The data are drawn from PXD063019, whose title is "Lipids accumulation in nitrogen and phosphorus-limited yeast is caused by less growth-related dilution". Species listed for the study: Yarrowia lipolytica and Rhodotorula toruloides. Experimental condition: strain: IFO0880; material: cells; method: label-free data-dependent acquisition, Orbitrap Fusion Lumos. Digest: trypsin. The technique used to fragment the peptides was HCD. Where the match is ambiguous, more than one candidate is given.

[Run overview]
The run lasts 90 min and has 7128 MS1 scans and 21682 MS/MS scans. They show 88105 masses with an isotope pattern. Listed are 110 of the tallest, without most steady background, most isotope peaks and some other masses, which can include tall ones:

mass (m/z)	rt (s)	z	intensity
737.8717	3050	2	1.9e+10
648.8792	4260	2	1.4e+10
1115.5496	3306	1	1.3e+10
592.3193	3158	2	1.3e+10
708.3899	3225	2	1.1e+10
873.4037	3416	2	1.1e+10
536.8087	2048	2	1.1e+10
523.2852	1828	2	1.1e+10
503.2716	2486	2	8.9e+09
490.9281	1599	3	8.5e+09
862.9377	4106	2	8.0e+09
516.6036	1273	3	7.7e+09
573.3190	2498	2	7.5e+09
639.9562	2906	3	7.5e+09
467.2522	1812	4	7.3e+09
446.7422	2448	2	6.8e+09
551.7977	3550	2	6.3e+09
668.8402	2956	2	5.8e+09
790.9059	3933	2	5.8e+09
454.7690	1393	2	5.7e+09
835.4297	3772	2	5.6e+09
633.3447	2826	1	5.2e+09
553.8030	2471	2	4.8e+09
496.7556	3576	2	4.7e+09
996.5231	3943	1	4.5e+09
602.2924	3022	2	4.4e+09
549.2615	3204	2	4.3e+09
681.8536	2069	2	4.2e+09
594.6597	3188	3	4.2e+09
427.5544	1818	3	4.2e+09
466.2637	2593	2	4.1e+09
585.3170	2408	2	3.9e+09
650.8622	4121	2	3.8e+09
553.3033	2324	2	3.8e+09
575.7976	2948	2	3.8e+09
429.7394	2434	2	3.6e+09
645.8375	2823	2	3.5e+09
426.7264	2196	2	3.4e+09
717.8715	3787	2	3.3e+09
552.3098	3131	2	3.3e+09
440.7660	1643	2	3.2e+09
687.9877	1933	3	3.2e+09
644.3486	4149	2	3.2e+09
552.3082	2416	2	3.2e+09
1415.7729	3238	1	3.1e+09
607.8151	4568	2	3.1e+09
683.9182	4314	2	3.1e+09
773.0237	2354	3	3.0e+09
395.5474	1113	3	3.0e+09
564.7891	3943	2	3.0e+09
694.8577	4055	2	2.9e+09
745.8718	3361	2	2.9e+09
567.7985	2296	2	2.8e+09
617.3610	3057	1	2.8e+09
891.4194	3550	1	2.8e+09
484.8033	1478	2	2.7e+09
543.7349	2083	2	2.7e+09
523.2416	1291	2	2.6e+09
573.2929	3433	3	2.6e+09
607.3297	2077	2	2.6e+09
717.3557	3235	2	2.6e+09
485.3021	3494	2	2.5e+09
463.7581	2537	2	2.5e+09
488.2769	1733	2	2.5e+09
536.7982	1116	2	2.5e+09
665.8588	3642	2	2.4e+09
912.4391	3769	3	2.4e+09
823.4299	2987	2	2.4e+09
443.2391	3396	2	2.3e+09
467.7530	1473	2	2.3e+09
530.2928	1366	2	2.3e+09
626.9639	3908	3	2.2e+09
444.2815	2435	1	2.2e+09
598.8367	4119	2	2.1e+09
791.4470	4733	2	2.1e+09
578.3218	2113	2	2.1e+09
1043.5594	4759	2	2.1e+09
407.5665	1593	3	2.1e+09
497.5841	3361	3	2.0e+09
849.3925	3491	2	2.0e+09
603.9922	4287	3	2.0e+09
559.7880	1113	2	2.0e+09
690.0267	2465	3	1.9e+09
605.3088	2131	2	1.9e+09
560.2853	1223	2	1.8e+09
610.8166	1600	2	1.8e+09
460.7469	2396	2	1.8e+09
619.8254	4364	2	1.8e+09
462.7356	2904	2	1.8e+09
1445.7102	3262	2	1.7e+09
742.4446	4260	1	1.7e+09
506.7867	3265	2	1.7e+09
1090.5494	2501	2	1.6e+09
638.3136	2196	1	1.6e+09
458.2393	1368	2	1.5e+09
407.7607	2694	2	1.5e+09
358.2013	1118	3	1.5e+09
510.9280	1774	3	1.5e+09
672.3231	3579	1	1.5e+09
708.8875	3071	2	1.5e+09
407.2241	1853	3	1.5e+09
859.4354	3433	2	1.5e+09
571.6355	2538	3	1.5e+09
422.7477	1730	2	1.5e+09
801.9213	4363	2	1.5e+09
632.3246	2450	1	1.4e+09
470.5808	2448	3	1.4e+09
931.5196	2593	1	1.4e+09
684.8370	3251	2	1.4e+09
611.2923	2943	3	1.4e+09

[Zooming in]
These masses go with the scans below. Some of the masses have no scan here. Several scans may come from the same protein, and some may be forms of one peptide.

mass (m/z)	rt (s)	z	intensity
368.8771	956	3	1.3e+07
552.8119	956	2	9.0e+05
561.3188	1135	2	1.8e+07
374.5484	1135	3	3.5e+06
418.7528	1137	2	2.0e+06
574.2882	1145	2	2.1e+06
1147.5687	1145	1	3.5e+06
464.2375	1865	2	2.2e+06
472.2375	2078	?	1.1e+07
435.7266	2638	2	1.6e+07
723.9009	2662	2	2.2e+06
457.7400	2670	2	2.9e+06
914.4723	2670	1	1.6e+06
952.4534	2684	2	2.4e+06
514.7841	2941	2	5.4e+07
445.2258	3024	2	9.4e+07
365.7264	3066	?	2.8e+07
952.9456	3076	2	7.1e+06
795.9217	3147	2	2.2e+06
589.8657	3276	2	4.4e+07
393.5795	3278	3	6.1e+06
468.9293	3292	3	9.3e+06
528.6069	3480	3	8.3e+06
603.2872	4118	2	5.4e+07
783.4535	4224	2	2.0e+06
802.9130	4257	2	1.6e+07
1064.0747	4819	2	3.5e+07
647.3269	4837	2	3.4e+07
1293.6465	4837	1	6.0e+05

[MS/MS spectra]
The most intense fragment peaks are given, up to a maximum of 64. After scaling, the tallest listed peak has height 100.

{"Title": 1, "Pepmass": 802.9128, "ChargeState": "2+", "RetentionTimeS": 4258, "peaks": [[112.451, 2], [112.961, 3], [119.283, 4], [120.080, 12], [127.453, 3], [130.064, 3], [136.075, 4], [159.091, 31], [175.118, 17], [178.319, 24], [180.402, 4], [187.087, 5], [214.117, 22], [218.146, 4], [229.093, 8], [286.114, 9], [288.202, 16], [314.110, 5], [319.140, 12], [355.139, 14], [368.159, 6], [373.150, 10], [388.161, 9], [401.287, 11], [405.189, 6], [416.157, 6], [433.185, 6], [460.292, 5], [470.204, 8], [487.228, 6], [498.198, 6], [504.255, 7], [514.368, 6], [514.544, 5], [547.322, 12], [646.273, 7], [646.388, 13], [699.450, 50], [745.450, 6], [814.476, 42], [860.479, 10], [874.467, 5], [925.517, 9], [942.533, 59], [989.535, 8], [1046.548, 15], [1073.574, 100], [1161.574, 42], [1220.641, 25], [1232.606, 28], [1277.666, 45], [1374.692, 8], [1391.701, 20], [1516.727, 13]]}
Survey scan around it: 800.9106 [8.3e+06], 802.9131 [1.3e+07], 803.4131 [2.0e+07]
Rank 1: VNNGFMQDGQLLLR
P(correct): 0.99
From: Proline iminopeptidase (AAT19DRAFT_8952, A0A2T0AIR6)
Interpreted peaks: 120.080 [imm(F)] | 175.118 [y1] | 214.117 [b2] | 229.093 [int NN] | 286.114 [int NNG] | 288.202 [y2] | 319.140 [int NGF] | 368.159 [b4-NH3] | 401.287 [y3] | 433.185 [int NNGF] | 514.368 [y4] | 699.450 [y6] | 814.476 [y7] | 925.517 [y8-NH3] | 942.533 [y8] | 1073.574 [y9] | 1220.641 [y10] | 1277.666 [y11] | 1374.692 [y12-NH3] | 1391.701 [y12]

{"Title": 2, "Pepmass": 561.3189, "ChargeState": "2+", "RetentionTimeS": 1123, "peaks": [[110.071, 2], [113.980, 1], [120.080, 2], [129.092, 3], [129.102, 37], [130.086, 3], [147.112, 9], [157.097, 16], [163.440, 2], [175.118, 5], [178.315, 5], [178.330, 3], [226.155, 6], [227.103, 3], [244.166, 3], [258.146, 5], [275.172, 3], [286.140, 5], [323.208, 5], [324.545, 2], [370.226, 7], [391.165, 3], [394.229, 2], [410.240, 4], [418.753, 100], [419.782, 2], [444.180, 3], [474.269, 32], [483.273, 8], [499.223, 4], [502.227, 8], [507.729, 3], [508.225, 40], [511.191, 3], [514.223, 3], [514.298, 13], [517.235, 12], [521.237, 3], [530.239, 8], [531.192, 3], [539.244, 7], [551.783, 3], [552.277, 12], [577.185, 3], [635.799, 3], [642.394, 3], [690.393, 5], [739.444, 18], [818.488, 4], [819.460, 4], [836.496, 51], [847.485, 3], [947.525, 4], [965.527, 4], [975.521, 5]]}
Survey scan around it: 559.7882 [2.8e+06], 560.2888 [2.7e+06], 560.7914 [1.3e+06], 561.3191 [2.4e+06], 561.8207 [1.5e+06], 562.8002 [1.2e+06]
Rank 1: GVEPPKPAAQK
P(correct): 0.99
From: proline--tRNA ligase (RHTO0S_13e01662g, A0A061BIG2)
Interpreted peaks: 129.102 [a2] | 130.086 [y1-NH3] | 147.112 [y1] | 157.097 [b2] | 226.155 [int PK] | 227.103 [int EP] | 258.146 [a3] | 275.172 [y2] | 286.140 [b3] | 323.208 [int PPK] | 370.226 [y7++] | 410.240 [y8-NH3++] | 418.753 [y8++] | 474.269 [y9-H2O++] | 483.273 [y9++] | 514.298 [y5] | 642.394 [y6] | 739.444 [y7] | 836.496 [y8] | 947.525 [y9-H2O] | 975.521 [b10]

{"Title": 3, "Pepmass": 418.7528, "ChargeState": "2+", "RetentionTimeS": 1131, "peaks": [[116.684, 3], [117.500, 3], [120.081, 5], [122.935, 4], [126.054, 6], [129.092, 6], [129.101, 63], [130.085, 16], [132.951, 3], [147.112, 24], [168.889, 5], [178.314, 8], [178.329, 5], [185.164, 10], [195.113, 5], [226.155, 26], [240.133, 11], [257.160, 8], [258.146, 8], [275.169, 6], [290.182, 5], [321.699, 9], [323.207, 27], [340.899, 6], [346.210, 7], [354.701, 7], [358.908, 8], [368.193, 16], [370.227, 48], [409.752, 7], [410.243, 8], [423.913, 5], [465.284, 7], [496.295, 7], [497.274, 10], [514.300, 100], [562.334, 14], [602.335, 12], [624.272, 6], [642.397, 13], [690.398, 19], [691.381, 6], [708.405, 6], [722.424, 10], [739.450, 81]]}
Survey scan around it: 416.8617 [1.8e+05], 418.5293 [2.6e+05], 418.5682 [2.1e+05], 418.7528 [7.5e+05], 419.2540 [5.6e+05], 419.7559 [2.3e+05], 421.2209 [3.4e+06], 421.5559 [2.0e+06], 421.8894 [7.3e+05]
Relative to scan 2, the neutral mass is about 285.13 Da lighter. Recurring here: that scan's y1, y2, y5, y6, y7 and y7++. Shifted by that mass: scan 2's b10 to 690.398 (b7 here).
Rank 1: PPKPAAQK
P(correct): 0.99
From: proline--tRNA ligase (RHTO0S_13e01662g, A0A061BIG2)
Interpreted peaks: 129.101 [y1-H2O] | 130.085 [y1-NH3] | 147.112 [y1] | 195.113 [b2] | 226.155 [int PK] | 240.133 [int PAA] | 257.160 [y2-H2O] | 258.146 [y2-NH3] | 275.169 [y2] | 321.699 [y6++] | 323.207 [b3] | 346.210 [y3] | 368.193 [int PAAQ] | 370.227 [y7++] | 409.752 [precursor-H2O++] | 410.243 [precursor-NH3++] | 465.284 [int PKPAA] | 497.274 [y5-NH3] | 514.300 [y5] | 562.334 [b6] | 642.397 [y6] | 690.398 [b7] | 722.424 [y7-NH3] | 739.450 [y7]

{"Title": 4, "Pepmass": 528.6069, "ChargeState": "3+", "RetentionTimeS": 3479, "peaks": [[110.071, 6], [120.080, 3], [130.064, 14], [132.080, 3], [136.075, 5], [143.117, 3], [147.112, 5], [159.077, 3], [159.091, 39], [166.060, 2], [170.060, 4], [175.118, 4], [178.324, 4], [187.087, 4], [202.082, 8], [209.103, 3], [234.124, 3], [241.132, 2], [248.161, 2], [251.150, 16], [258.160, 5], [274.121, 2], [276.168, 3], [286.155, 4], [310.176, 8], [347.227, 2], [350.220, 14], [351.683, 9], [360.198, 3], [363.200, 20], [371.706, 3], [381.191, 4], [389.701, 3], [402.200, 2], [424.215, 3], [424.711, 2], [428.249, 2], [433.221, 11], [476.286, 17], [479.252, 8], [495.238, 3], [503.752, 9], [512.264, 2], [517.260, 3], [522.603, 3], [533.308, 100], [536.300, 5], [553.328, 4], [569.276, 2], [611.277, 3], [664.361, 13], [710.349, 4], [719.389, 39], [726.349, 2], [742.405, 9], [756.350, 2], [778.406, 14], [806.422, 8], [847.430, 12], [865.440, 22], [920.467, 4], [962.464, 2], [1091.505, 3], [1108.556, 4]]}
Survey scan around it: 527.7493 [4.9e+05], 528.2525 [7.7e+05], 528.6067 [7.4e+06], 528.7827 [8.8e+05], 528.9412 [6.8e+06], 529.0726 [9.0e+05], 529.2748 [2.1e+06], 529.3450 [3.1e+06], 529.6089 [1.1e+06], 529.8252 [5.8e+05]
Rank 1: LHVWQNSWGLSTR
P(correct): 0.99
From: proline--tRNA ligase (RHTO0S_13e01662g, A0A061BIG2)
Interpreted peaks: 110.071 [imm(H)] | 159.091 [imm(W)] | 175.118 [y1] | 202.082 [int NS] | 251.150 [b2] | 258.160 [y2-H2O] | 274.121 [int SW] | 276.168 [y2] | 286.155 [int VW] | 350.220 [b3] | 351.683 [y6-NH3++] | 360.198 [y6++] | 363.200 [y3] | 381.191 [b6-NH3++] | 389.701 [b6++] | 424.215 [b7-H2O++] | 424.711 [b7-NH3++] | 433.221 [b7++] | 476.286 [y4] | 517.260 [b8-H2O++] | 522.603 [precursor-H2O+++] | 533.308 [y5] | 536.300 [b4] | 664.361 [b5] | 719.389 [y6] | 778.406 [b6] | 806.422 [y7] | 847.430 [b7-H2O] | 865.440 [b7] | 920.467 [y8] | 1091.505 [b9-NH3]

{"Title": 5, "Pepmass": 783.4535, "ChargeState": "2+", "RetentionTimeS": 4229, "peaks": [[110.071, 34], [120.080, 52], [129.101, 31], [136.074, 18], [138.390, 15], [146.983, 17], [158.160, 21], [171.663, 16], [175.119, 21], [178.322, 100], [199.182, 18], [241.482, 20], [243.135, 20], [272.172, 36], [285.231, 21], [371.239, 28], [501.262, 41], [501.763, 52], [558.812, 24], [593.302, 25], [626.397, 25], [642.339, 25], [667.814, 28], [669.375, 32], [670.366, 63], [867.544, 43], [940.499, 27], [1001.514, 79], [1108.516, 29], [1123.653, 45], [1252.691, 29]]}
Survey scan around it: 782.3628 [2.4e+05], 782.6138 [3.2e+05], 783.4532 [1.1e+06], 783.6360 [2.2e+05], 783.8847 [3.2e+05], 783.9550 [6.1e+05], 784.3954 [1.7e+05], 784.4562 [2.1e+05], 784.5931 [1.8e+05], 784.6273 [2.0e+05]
Rank 1: LSLEQQQILAAVPR
P(correct): 0.99
From: Uncharacterized protein (Rt10032_c11g4621, A0A511KM64)
Interpreted peaks: 175.119 [y1] | 272.172 [y2] | 371.239 [y3] | 626.397 [y6] | 867.544 [y8] | 940.499 [b8] | 1123.653 [y10] | 1252.691 [y11]

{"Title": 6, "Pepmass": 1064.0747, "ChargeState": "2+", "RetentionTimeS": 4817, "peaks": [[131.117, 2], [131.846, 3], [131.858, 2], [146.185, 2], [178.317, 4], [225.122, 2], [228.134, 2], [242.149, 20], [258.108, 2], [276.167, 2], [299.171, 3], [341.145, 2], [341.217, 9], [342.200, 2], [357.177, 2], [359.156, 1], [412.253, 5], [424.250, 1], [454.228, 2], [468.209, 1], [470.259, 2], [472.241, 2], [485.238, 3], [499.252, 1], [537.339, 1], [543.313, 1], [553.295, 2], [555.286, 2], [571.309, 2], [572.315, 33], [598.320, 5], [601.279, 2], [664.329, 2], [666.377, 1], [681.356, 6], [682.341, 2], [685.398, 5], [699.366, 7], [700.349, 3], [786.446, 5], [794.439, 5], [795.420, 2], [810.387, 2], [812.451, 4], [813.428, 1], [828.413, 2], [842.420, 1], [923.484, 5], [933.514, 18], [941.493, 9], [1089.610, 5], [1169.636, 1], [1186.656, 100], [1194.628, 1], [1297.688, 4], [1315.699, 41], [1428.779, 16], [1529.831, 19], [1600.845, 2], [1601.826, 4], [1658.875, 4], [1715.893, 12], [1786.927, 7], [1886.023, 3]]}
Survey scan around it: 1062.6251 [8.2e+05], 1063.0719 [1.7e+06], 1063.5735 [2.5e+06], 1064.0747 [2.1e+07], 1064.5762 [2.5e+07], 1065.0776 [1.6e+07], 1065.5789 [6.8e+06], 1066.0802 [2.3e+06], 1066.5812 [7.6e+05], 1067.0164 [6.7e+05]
Rank 1: IQVAGETIEPGVFTLPAQTR
P(correct): 0.99
From: Phosphatidylethanolamine-binding protein PEBP (AAT19DRAFT_8718, A0A2T0AI50)
Interpreted peaks: 225.122 [b2-NH3] | 228.134 [int QV] | 242.149 [b2] | 258.108 [int AGE] | 276.167 [y2] | 299.171 [int QVA] | 341.217 [b3] | 357.177 [int VAGE] | 359.156 [int AGET] | 412.253 [b4] | 555.286 [y5-NH3] | 572.315 [y5] | 598.320 [b6] | 681.356 [b7-H2O] | 682.341 [b7-NH3] | 685.398 [y6] | 699.366 [b7] | 786.446 [y7] | 794.439 [b8-H2O] | 795.420 [b8-NH3] | 812.451 [b8] | 923.484 [b9-H2O] | 933.514 [y8] | 941.493 [b9] | 1089.610 [y10] | 1169.636 [y11-NH3] | 1186.656 [y11] | 1194.628 [b12] | 1297.688 [y12-H2O] | 1315.699 [y12] | 1428.779 [y13] | 1529.831 [y14] | 1658.875 [y15] | 1715.893 [y16] | 1786.927 [y17]

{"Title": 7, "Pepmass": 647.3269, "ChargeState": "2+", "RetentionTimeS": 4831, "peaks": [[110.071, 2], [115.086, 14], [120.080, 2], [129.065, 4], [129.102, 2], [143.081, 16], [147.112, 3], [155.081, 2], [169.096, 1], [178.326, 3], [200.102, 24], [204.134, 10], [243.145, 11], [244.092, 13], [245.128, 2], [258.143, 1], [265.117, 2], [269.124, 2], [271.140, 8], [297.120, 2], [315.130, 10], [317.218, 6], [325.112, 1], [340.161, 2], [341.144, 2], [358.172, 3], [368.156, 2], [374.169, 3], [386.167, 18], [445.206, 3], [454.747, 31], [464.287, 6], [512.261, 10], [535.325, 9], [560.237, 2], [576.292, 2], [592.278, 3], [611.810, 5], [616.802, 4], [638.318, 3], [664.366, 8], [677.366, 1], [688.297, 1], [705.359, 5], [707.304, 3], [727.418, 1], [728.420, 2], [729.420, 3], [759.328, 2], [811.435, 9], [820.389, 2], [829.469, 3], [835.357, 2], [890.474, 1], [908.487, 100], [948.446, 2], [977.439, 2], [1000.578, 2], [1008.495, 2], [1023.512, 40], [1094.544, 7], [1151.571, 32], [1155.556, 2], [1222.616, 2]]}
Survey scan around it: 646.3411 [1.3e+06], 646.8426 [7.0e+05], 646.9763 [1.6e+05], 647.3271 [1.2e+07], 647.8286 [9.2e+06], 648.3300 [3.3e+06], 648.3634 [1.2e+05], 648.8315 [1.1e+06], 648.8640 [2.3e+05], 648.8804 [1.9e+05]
Rank 1: AAGADPFEAFLGK
P(correct): 0.99
From: Conserved oligomeric Golgi complex subunit 1 (FGENESH: predicted gene_7.288, A0A0K3CHF3)
Interpreted peaks: 115.086 [a2] | 120.080 [imm(F)] | 129.065 [int AG] | 129.102 [y1-H2O] | 143.081 [b2] | 147.112 [y1] | 200.102 [b3] | 204.134 [y2] | 243.145 [a4] | 244.092 [int GAD] | 245.128 [int PF] | 271.140 [b4] | 315.130 [int AGAD] | 317.218 [y3] | 341.144 [int GADP] | 358.172 [a5] | 368.156 [b5-H2O] | 374.169 [int PFE] | 386.167 [b5] | 445.206 [int PFEA] | 454.747 [y8++] | 464.287 [y4] | 512.261 [y9++] | 535.325 [y5] | 576.292 [y11++] | 592.278 [int PFEAF] | 611.810 [y12++] | 638.318 [precursor-H2O++] | 664.366 [y6] | 705.359 [int PFEAFL] | 759.328 [b8] | 811.435 [y7] | 890.474 [y8-H2O] | 908.487 [y8] | 977.439 [b10] | 1023.512 [y9] | 1094.544 [y10] | 1151.571 [y11] | 1222.616 [y12]

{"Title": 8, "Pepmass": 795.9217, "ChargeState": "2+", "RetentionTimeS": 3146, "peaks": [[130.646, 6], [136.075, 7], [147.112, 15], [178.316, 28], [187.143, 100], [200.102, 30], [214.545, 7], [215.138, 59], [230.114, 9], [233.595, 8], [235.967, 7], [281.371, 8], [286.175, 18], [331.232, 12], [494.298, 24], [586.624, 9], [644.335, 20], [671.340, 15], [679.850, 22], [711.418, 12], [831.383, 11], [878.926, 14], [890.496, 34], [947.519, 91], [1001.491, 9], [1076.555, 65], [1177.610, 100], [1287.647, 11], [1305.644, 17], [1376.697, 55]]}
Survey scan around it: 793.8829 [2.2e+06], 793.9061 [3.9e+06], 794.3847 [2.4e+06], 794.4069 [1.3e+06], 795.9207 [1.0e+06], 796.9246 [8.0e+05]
Rank 1: TIAQTEGPEAVYAIK
P(correct): 0.99
From: a variant or close relative of Pentatricopeptide repeat protein (Rt10032_c05g2466, A0A511KDH9)
Interpreted peaks: 136.075 [imm(Y)] | 147.112 [y1] | 187.143 [a2] | 200.102 [int AQ] | 215.138 [b2] | 230.114 [int QT] | 286.175 [b3] | 331.232 [y3] | 494.298 [y4] | 679.850 [y13-H2O++] | 890.496 [y8] | 947.519 [y9] | 1076.555 [y10] | 1177.610 [y11] | 1287.647 [y12-H2O] | 1305.644 [y12] | 1376.697 [y13]

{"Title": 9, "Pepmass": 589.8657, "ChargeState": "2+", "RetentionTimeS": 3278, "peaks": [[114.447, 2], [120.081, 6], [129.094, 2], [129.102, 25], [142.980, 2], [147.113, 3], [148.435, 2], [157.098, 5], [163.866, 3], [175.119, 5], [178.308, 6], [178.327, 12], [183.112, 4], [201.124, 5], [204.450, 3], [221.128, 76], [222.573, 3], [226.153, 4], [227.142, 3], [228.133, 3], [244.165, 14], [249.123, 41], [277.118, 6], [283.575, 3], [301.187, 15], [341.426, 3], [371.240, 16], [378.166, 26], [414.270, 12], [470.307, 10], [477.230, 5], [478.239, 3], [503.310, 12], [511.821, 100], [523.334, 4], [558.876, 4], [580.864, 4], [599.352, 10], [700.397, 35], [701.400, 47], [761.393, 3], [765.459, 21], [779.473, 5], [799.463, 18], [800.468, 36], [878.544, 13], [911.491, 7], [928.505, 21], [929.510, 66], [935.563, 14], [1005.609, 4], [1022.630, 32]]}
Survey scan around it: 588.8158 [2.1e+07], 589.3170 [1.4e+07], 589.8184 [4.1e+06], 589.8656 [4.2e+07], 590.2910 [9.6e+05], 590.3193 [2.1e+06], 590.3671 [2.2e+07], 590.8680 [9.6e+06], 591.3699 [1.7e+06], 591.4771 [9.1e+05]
Rank 1: GVPIRLEIGPK
P(correct): 0.99
From: proline--tRNA ligase (RHTO0S_13e01662g, A0A061BIG2)
Interpreted peaks: 129.102 [a2] | 147.113 [y1] | 157.098 [b2] | 226.153 [a3] | 227.142 [y2-NH3] | 244.165 [y2] | 301.187 [y3] | 414.270 [y4] | 503.310 [y9-NH3++] | 511.821 [y9++] | 523.334 [b5] | 580.864 [precursor-H2O++] | 765.459 [b7] | 878.544 [b8] | 935.563 [b9] | 1005.609 [y9-NH3] | 1022.630 [y9]
Apparently also in the isolation window: TFEVTEVPVR (2+, m/z 588.82): 175.119 [y1] | 249.123 [b2] | 371.240 [y3] | 378.166 [b3] | 470.307 [y4] | 477.230 [b4] | 599.352 [y5] | 700.397 [y6] | 799.463 [y7] | 928.505 [y8]

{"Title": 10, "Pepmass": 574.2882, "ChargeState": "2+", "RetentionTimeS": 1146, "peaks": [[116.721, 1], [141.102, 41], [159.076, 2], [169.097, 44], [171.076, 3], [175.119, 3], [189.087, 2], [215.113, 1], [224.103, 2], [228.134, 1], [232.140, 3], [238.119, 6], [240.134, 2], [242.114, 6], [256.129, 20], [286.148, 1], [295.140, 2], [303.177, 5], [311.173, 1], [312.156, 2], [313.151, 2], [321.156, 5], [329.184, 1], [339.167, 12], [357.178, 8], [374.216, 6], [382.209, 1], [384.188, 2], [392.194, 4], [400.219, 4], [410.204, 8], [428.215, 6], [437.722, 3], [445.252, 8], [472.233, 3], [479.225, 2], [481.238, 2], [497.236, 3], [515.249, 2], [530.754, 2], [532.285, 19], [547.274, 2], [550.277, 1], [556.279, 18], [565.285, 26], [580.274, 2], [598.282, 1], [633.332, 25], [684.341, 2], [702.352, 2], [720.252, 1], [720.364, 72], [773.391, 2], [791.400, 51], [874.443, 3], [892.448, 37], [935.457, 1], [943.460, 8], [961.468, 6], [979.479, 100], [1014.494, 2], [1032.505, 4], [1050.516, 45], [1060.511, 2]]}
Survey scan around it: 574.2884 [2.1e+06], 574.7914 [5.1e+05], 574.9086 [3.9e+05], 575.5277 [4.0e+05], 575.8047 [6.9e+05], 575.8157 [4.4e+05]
Rank 1: PASTASTSAAAGR
P(correct): 0.99
From: proline--tRNA ligase (RHTO0S_13e01662g, A0A061BIG2)
Interpreted peaks: 141.102 [a2] | 159.076 [int AS] | 169.097 [b2] | 171.076 [int ST-H2O] | 175.119 [y1] | 189.087 [int ST] | 215.113 [y2-NH3] | 228.134 [a3] | 232.140 [y2] | 238.119 [b3-H2O] | 256.129 [b3] | 286.148 [y3-NH3] | 303.177 [y3] | 329.184 [a4] | 339.167 [b4-H2O] | 357.178 [b4] | 374.216 [y4] | 400.219 [a5] | 410.204 [b5-H2O] | 428.215 [b5] | 437.722 [y10-H2O++] | 445.252 [y5] | 481.238 [y11-H2O++] | 497.236 [b6-H2O] | 515.249 [b6] | 532.285 [y6] | 565.285 [precursor-H2O++] | 598.282 [b7-H2O] | 633.332 [y7] | 702.352 [y8-H2O] | 720.364 [y8] | 773.391 [y9-H2O] | 791.400 [y9] | 874.443 [y10-H2O] | 892.448 [y10] | 961.468 [y11-H2O] | 979.479 [y11] | 1032.505 [y12-H2O] | 1050.516 [y12]

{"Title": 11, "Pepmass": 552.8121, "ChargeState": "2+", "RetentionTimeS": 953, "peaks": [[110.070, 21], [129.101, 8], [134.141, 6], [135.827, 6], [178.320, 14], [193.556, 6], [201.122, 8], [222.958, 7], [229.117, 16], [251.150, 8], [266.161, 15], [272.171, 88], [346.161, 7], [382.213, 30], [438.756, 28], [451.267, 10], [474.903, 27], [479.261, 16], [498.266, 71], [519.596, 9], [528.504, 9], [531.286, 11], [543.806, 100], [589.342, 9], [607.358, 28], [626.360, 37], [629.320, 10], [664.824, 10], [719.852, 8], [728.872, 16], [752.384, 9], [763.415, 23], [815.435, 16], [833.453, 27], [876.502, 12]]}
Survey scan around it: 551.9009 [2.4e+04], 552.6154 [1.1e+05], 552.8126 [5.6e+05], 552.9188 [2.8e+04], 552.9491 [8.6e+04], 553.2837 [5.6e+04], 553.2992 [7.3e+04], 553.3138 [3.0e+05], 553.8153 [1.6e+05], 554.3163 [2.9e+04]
Rank 1: EVLHKPEPR
P(correct): 0.99
From: Phosphatidylethanolamine-binding protein PEBP (AAT19DRAFT_8718, A0A2T0AI50)
Interpreted peaks: 110.070 [imm(H)] | 201.122 [a2] | 229.117 [b2] | 251.150 [int LH] | 266.161 [int HK] | 272.171 [y2] | 382.213 [y6++] | 438.756 [y7++] | 451.267 [a4] | 479.261 [b4] | 498.266 [y4] | 543.806 [precursor-H2O++] | 589.342 [b5-H2O] | 607.358 [b5] | 626.360 [y5] | 763.415 [y6] | 815.435 [b7-H2O] | 833.453 [b7] | 876.502 [y7]

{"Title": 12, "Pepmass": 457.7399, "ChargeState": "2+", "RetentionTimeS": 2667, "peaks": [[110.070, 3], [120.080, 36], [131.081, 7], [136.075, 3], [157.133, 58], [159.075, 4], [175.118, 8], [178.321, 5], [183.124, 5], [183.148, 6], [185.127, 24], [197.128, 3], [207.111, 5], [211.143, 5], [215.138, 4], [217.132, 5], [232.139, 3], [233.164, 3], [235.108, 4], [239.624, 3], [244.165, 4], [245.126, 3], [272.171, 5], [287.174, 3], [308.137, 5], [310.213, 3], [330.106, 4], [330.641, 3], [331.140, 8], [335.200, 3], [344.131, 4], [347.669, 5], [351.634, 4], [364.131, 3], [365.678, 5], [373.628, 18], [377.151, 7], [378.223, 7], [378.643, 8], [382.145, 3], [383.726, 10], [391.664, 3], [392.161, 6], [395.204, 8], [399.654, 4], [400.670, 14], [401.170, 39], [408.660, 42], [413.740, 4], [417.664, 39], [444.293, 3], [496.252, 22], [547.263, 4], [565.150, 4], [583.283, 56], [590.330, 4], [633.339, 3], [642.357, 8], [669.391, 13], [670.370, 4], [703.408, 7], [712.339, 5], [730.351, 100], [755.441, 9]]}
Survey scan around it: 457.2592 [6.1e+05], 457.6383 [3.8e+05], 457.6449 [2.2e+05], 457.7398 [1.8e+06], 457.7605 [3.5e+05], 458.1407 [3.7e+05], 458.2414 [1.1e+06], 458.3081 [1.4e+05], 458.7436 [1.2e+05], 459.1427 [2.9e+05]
Rank 1: ALFSTYGR
P(correct): 0.99
From: Pentatricopeptide repeat protein (Rt10032_c05g2466, A0A511KDH9)
Interpreted peaks: 120.080 [imm(F)] | 136.075 [imm(Y)] | 157.133 [a2] | 175.118 [y1] | 185.127 [b2] | 207.111 [int FS-CO] | 232.139 [y2] | 235.108 [int FS] | 239.624 [y4-H2O++] | 365.678 [y6++] | 395.204 [y3] | 496.252 [y4] | 583.283 [y5] | 712.339 [y6-H2O] | 730.351 [y6]

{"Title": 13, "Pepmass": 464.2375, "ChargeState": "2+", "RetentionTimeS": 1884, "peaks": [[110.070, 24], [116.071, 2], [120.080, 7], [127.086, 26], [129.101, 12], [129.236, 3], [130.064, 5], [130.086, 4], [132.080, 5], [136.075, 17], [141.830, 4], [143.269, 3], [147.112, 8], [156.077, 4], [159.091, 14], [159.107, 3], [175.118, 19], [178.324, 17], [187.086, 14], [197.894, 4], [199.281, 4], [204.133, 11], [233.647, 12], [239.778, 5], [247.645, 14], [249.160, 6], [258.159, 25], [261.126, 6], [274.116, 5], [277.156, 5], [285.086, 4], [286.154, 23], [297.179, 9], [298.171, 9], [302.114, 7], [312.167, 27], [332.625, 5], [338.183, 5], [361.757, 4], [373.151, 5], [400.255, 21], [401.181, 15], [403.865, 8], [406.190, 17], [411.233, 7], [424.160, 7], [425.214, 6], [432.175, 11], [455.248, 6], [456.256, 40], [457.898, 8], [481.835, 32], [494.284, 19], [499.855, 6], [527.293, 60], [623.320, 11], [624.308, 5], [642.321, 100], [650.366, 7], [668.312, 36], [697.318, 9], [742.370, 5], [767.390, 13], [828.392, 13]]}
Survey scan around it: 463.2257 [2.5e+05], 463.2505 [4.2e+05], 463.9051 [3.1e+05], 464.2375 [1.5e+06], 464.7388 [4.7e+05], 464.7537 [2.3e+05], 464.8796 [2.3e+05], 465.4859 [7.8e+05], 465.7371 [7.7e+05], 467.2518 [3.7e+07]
Rank 1: VWDAPPSR
P(correct): 0.90
From: Conserved oligomeric Golgi complex subunit 1 (FGENESH: predicted gene_7.288, A0A0K3CHF3)
Interpreted peaks: 159.091 [imm(W)] | 175.118 [y1] | 258.159 [a2] | 286.154 [b2] | 373.151 [int WDA] | 401.181 [b3] | 406.190 [y7-NH3++] | 456.256 [y4] | 527.293 [y5] | 624.308 [y6-H2O] | 642.321 [y6] | 828.392 [y7]

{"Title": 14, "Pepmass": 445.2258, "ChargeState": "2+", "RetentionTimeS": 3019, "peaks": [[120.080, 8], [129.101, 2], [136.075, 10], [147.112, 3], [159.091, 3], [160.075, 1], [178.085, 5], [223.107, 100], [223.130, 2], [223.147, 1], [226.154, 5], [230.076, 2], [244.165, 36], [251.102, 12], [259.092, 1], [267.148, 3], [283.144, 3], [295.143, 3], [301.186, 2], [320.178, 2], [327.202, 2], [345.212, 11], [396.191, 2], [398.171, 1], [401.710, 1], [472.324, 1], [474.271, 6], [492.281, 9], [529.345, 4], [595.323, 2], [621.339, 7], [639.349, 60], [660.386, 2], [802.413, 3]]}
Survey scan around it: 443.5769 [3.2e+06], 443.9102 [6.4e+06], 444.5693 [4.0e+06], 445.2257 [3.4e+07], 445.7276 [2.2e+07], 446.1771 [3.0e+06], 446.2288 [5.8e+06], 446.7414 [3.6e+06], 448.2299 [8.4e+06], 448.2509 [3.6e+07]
Rank 1: SYFFTPK
P(correct): 0.99
From: proline--tRNA ligase (RHTO0S_13e01662g, A0A061BIG2)
Interpreted peaks: 120.080 [imm(F)] | 129.101 [y1-H2O] | 136.075 [imm(Y)] | 147.112 [y1] | 223.107 [a2] | 226.154 [y2-H2O] | 244.165 [y2] | 251.102 [b2] | 267.148 [int FF-CO] | 295.143 [int FF] | 320.178 [y5++] | 327.202 [y3-H2O] | 345.212 [y3] | 396.191 [int FFT] | 398.171 [b3] | 401.710 [y6++] | 474.271 [y4-H2O] | 492.281 [y4] | 621.339 [y5-H2O] | 639.349 [y5] | 802.413 [y6]

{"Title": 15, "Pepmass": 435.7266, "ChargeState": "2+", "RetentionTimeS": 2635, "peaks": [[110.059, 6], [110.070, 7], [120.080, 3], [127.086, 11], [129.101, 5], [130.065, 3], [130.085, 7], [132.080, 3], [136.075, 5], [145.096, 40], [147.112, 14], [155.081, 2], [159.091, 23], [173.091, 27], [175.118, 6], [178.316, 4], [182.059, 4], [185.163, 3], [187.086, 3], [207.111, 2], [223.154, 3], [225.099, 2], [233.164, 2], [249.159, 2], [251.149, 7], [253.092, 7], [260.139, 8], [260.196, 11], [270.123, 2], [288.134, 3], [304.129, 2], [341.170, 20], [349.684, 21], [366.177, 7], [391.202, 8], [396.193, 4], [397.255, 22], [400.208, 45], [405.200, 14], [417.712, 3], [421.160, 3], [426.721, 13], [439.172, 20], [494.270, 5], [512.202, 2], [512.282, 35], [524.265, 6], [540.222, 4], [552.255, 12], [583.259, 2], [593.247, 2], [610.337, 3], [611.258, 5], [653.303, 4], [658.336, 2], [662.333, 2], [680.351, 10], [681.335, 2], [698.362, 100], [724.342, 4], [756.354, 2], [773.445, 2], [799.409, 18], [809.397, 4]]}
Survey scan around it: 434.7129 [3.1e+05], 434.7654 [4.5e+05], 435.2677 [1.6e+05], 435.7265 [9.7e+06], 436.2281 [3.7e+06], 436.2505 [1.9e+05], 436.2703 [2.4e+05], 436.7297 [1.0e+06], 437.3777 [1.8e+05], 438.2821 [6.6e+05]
Rank 1: TAWDHLK
P(correct): 0.20
Not ruled out: TAWDLHK (0.15); something unlisted (0.65)
The order of two neighbouring residues is in doubt.
Interpreted peaks under the best match: 110.070 [imm(H)] | 129.101 [y1-H2O] | 130.085 [y1-NH3] | 145.096 [a2] | 147.112 [y1] | 155.081 [b2-H2O] | 159.091 [imm(W)] | 173.091 [b2] | 223.154 [int HL-CO] | 225.099 [int DH-CO] | 251.149 [int HL] | 253.092 [int DH] | 260.196 [y2] | 341.170 [y5-NH3++] | 349.684 [y5++] | 366.177 [int DHL] | 397.255 [y3] | 426.721 [precursor-H2O++] | 439.172 [int WDH] | 494.270 [y4-H2O] | 512.282 [y4] | 552.255 [int WDHL] | 583.259 [a5] | 593.247 [b5-H2O] | 611.258 [b5] | 680.351 [y5-H2O] | 681.335 [y5-NH3] | 698.362 [y5] | 724.342 [b6]

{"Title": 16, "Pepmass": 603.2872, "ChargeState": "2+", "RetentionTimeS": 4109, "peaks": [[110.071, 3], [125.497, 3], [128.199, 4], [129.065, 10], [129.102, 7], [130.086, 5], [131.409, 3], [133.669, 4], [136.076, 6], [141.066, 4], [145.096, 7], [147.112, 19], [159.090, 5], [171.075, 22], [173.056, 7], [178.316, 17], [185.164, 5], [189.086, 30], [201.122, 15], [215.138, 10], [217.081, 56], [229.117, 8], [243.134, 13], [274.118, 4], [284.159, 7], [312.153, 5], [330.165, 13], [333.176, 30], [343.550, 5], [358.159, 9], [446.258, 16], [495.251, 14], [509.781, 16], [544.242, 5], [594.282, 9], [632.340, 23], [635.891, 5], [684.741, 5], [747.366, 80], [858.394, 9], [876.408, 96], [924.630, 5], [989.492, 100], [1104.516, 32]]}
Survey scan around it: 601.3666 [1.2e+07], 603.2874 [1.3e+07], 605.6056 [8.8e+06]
Rank 1: TDLEDWLGEK
P(correct): 0.99
From: Conserved oligomeric Golgi complex subunit 1 (FGENESH: predicted gene_7.288, A0A0K3CHF3)
Interpreted peaks: 129.102 [y1-H2O] | 130.086 [y1-NH3] | 147.112 [y1] | 159.090 [imm(W)] | 189.086 [a2] | 201.122 [int DL-CO] | 215.138 [int LE-CO] | 217.081 [b2] | 229.117 [int DL] | 243.134 [int LE] | 312.153 [b3-H2O] | 330.165 [b3] | 333.176 [y3] | 358.159 [int DLE] | 446.258 [y4] | 495.251 [y8++] | 544.242 [y9-NH3++] | 594.282 [precursor-H2O++] | 632.340 [y5] | 747.366 [y6] | 858.394 [y7-H2O] | 876.408 [y7] | 989.492 [y8] | 1104.516 [y9]

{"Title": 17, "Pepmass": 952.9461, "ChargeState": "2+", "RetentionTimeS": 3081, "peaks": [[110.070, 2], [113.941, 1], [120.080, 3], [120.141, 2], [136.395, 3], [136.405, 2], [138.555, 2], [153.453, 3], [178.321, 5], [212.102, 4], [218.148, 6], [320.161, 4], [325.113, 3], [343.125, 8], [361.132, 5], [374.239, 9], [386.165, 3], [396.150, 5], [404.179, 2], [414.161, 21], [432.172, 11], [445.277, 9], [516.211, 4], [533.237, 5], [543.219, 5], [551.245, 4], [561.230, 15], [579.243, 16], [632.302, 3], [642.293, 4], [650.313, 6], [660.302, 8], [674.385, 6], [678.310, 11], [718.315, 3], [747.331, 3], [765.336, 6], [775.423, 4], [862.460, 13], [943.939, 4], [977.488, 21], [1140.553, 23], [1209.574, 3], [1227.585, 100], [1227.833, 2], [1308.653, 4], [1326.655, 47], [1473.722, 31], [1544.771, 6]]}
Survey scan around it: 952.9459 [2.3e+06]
Rank 1: N(deam)SGTAFVSYDSTTQAGVAK
P(correct): 0.98
From: a variant or close relative of Pentatricopeptide repeat protein (Rt10032_c05g2466, A0A511KDH9)
Interpreted peaks: 120.080 [imm(F)] | 218.148 [y2] | 320.161 [int TAF] | 343.125 [b4-H2O] | 361.132 [b4] | 374.239 [y4] | 404.179 [a5] | 414.161 [b5-H2O] | 432.172 [b5] | 445.277 [y5] | 551.245 [a6] | 561.230 [b6-H2O] | 579.243 [b6] | 650.313 [a7] | 660.302 [b7-H2O] | 674.385 [y7] | 678.310 [b7] | 747.331 [b8-H2O] | 765.336 [b8] | 775.423 [y8] | 862.460 [y9] | 943.939 [precursor-H2O++] | 977.488 [y10] | 1140.553 [y11] | 1209.574 [y12-H2O] | 1227.585 [y12] | 1308.653 [y13-H2O] | 1326.655 [y13] | 1473.722 [y14] | 1544.771 [y15]

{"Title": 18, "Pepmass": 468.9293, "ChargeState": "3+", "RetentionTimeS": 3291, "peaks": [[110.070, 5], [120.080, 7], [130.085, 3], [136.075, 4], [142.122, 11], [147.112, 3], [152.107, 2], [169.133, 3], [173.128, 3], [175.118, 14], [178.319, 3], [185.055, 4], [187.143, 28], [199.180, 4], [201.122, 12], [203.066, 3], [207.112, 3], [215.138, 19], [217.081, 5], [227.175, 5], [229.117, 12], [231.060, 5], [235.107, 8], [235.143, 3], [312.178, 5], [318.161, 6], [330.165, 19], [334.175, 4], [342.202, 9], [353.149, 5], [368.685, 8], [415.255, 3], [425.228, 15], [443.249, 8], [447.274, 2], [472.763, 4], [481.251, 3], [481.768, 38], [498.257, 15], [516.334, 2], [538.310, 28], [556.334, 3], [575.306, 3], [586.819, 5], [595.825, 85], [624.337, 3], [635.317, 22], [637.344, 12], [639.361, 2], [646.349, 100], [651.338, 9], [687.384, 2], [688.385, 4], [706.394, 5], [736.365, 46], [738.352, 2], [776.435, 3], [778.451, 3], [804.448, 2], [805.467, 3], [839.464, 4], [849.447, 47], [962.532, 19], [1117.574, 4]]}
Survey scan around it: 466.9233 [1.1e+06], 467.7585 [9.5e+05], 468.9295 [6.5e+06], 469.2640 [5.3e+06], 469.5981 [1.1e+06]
Rank 1: ITDIILTHWHR
P(correct): 0.99
From: Beta-lactamase-like protein (FGENESH: predicted gene_7.16, A0A0K3CGX1)
Interpreted peaks: 110.070 [imm(H)] | 175.118 [y1] | 187.143 [a2] | 199.180 [int II-CO] | 201.122 [int DI-CO] | 215.138 [b2] | 217.081 [int TD] | 227.175 [int II] | 229.117 [int DI] | 312.178 [y2] | 318.161 [y4++] | 330.165 [b3] | 342.202 [int DII] | 368.685 [y5++] | 415.255 [a4] | 425.228 [y6++] | 443.249 [b4] | 472.763 [y7-H2O++] | 481.768 [y7++] | 498.257 [y3] | 538.310 [y8++] | 556.334 [b5] | 586.819 [y9-H2O++] | 595.825 [y9++] | 635.317 [y4] | 637.344 [y10-H2O++] | 646.349 [y10++] | 736.365 [y5] | 849.447 [y6] | 962.532 [y7]

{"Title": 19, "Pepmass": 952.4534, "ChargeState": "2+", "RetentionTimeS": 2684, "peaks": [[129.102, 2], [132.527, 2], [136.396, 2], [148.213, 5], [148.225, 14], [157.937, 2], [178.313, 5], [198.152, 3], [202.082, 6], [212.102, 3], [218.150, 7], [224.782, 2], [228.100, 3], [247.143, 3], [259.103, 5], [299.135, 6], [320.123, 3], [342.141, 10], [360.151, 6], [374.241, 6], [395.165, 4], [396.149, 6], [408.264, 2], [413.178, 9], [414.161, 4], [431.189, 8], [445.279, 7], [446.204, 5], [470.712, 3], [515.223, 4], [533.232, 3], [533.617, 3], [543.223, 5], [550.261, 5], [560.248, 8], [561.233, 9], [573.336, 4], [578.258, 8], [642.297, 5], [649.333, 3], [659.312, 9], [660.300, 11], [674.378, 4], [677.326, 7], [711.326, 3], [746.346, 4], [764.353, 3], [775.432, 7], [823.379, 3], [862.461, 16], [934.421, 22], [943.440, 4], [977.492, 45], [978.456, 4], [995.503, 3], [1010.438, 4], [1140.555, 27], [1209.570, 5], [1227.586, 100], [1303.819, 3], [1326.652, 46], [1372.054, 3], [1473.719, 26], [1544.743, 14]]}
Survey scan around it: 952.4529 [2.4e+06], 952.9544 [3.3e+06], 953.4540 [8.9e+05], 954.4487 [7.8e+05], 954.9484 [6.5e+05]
Relative to scan 17, the neutral mass is about 0.99 Da lighter. The peaks in common include scan 17's y7, y8, y9, y10, y11, y12, y13 and y14. Moved by the same mass: that scan's b4 to 360.151, b5 to 431.189, b6 to 578.258, b7 to 677.326, b8 to 764.353.
Rank 1: NSGTAFVSYDSTTQAGVAK
P(correct): 0.99
From: a variant or close relative of Pentatricopeptide repeat protein (Rt10032_c05g2466, A0A511KDH9)
Interpreted peaks: 129.102 [y1-H2O] | 202.082 [b2] | 218.150 [y2] | 247.143 [int FV] | 259.103 [b3] | 342.141 [b4-H2O] | 360.151 [b4] | 374.241 [y4] | 413.178 [b5-H2O] | 414.161 [b5-NH3] | 431.189 [b5] | 445.279 [y5] | 550.261 [a6] | 560.248 [b6-H2O] | 561.233 [b6-NH3] | 573.336 [y6] | 578.258 [b6] | 649.333 [a7] | 659.312 [b7-H2O] | 660.300 [b7-NH3] | 674.378 [y7] | 677.326 [b7] | 746.346 [b8-H2O] | 764.353 [b8] | 775.432 [y8] | 862.461 [y9] | 977.492 [y10] | 1140.555 [y11] | 1209.570 [y12-H2O] | 1227.586 [y12] | 1326.652 [y13] | 1473.719 [y14]

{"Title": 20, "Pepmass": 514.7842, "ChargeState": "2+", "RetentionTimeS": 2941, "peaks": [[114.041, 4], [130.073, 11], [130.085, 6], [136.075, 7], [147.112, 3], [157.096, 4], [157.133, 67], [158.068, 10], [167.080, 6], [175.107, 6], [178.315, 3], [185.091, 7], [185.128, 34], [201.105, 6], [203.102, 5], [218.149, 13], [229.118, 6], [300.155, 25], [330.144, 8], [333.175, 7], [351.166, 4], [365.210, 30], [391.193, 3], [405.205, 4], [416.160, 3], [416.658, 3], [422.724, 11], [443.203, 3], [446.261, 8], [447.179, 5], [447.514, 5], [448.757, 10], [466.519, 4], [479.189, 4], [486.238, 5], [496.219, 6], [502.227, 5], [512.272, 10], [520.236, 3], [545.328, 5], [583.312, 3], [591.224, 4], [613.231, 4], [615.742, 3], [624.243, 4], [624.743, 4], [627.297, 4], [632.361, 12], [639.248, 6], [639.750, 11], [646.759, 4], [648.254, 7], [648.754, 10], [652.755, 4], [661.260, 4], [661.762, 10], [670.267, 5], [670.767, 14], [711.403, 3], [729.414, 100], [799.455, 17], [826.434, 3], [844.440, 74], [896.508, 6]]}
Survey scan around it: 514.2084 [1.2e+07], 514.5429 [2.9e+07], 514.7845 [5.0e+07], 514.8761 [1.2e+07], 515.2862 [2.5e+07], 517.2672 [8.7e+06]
Rank 1: ALDPSVLDAK
P(correct): 0.99
From: Pentatricopeptide repeat protein (Rt10032_c05g2466, A0A511KDH9)
Interpreted peaks: 130.085 [y1-NH3] | 147.112 [y1] | 157.096 [int PS-CO] | 157.133 [a2] | 167.080 [int PS-H2O] | 185.091 [int PS] | 185.128 [b2] | 218.149 [y2] | 229.118 [int LD] | 300.155 [b3] | 333.175 [y3] | 365.210 [y7++] | 422.724 [y8++] | 446.261 [y4] | 512.272 [int PSVLD] | 545.328 [y5] | 583.312 [b6] | 632.361 [y6] | 711.403 [y7-H2O] | 729.414 [y7] | 826.434 [y8-H2O] | 844.440 [y8]

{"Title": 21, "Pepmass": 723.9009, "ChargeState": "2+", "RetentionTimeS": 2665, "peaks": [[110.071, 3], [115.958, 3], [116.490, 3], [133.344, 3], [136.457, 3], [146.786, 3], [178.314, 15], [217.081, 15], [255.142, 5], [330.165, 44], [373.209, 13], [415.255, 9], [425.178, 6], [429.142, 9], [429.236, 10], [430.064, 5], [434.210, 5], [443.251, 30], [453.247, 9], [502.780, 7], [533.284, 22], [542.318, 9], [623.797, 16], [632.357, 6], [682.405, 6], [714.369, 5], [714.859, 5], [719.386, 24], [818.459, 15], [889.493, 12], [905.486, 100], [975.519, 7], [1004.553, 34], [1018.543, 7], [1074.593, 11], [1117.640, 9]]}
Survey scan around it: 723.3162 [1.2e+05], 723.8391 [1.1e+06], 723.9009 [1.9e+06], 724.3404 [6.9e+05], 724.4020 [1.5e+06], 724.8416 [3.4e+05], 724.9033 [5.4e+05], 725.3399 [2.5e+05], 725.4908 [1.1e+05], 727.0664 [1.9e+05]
Rank 1: no peptide assigned

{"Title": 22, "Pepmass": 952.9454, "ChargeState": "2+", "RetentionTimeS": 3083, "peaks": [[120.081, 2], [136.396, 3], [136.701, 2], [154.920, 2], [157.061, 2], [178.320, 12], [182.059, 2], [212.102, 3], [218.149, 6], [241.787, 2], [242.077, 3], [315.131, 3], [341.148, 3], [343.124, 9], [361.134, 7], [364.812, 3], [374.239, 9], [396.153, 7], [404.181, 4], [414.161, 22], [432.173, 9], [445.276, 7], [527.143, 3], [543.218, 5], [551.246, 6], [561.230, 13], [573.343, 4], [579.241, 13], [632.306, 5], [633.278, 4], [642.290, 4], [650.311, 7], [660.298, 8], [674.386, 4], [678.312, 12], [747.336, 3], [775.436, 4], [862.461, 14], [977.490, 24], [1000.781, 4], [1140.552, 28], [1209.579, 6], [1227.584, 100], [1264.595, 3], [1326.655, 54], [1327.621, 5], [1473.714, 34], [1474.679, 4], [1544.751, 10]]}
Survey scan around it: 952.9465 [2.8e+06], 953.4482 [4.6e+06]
The same precursor as scan 17 and at about the same time. Shared peaks include that scan's y8, y9, y10, y11, y12, y13, y14 and y15.
Rank 1: N(deam)SGTAFVSYDSTTQAGVAK
P(correct): 0.99
From: a variant or close relative of Pentatricopeptide repeat protein (Rt10032_c05g2466, A0A511KDH9)
Interpreted peaks: 120.081 [imm(F)] | 218.149 [y2] | 242.077 [b3-H2O] | 343.124 [b4-H2O] | 361.134 [b4] | 374.239 [y4] | 414.161 [b5-H2O] | 432.173 [b5] | 445.276 [y5] | 551.246 [a6] | 561.230 [b6-H2O] | 573.343 [y6] | 579.241 [b6] | 650.311 [a7] | 660.298 [b7-H2O] | 674.386 [y7] | 678.312 [b7] | 747.336 [b8-H2O] | 775.436 [y8] | 862.461 [y9] | 977.490 [y10] | 1140.552 [y11] | 1209.579 [y12-H2O] | 1227.584 [y12] | 1326.655 [y13] | 1473.714 [y14] | 1544.751 [y15]

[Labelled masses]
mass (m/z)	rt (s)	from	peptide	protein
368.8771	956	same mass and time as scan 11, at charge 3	EVLHKPEPR	Phosphatidylethanolamine-binding protein PEBP (A0A2T0AI50)
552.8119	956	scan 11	EVLHKPEPR	Phosphatidylethanolamine-binding protein PEBP (A0A2T0AI50)
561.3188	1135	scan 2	GVEPPKPAAQK	proline--tRNA ligase (A0A061BIG2)
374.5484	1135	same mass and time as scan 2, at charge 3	GVEPPKPAAQK	proline--tRNA ligase (A0A061BIG2)
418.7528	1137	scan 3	PPKPAAQK	proline--tRNA ligase (A0A061BIG2)
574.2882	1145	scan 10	PASTASTSAAAGR	proline--tRNA ligase (A0A061BIG2)
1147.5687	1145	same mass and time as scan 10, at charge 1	PASTASTSAAAGR	proline--tRNA ligase (A0A061BIG2)
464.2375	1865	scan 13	VWDAPPSR	Conserved oligomeric Golgi complex subunit 1 (A0A0K3CHF3)
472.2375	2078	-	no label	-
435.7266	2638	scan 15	TAWDHLK (only a guess)	-
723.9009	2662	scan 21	no label	-
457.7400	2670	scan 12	ALFSTYGR	Pentatricopeptide repeat protein (A0A511KDH9)
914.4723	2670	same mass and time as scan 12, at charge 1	ALFSTYGR	Pentatricopeptide repeat protein (A0A511KDH9)
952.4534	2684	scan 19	NSGTAFVSYDSTTQAGVAK	a variant or close relative of Pentatricopeptide repeat protein (A0A511KDH9)
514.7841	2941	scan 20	ALDPSVLDAK	Pentatricopeptide repeat protein (A0A511KDH9)
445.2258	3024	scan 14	SYFFTPK	proline--tRNA ligase (A0A061BIG2)
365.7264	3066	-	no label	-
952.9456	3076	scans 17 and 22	N(deam)SGTAFVSYDSTTQAGVAK	a variant or close relative of Pentatricopeptide repeat protein (A0A511KDH9)
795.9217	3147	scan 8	TIAQTEGPEAVYAIK	a variant or close relative of Pentatricopeptide repeat protein (A0A511KDH9)
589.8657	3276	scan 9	GVPIRLEIGPK	proline--tRNA ligase (A0A061BIG2)
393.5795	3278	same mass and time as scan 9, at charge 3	GVPIRLEIGPK	proline--tRNA ligase (A0A061BIG2)
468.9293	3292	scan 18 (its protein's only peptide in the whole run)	ITDIILTHWHR	Beta-lactamase-like protein (A0A0K3CGX1) (rests on one peptide)
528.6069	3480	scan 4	LHVWQNSWGLSTR	proline--tRNA ligase (A0A061BIG2)
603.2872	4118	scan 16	TDLEDWLGEK	Conserved oligomeric Golgi complex subunit 1 (A0A0K3CHF3)
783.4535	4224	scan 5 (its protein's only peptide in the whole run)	LSLEQQQILAAVPR	Uncharacterized protein (A0A511KM64) (rests on one peptide)
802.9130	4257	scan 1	VNNGFMQDGQLLLR	Proline iminopeptidase (A0A2T0AIR6)
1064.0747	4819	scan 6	IQVAGETIEPGVFTLPAQTR	Phosphatidylethanolamine-binding protein PEBP (A0A2T0AI50)
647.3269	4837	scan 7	AAGADPFEAFLGK	Conserved oligomeric Golgi complex subunit 1 (A0A0K3CHF3)
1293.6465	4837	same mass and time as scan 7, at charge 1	AAGADPFEAFLGK	Conserved oligomeric Golgi complex subunit 1 (A0A0K3CHF3)

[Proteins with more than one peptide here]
- Scans 2, 3, 4, 9, 10 and 14: 6 peptides of proline--tRNA ligase (RHTO0S_13e01662g, A0A061BIG2). These scans cover residues 31-37, 166-176, 181-193, 461-473 and 557-567 of its 711 residues.
- Scans 6 and 11: 2 peptides of Phosphatidylethanolamine-binding protein PEBP (AAT19DRAFT_8718, A0A2T0AI50). These scans cover residues 194-213 and 347-355 of its 376 residues.
- Scans 7, 13 and 16: 3 peptides of Conserved oligomeric Golgi complex subunit 1 (FGENESH: predicted gene_7.288, A0A0K3CHF3). These scans cover residues 334-341, 623-635 and 663-672 of its 1020 residues.
- Scans 8, 12, 17, 19, 20 and 22: 4 peptides of Pentatricopeptide repeat protein (Rt10032_c05g2466, A0A511KDH9) or of its close relatives.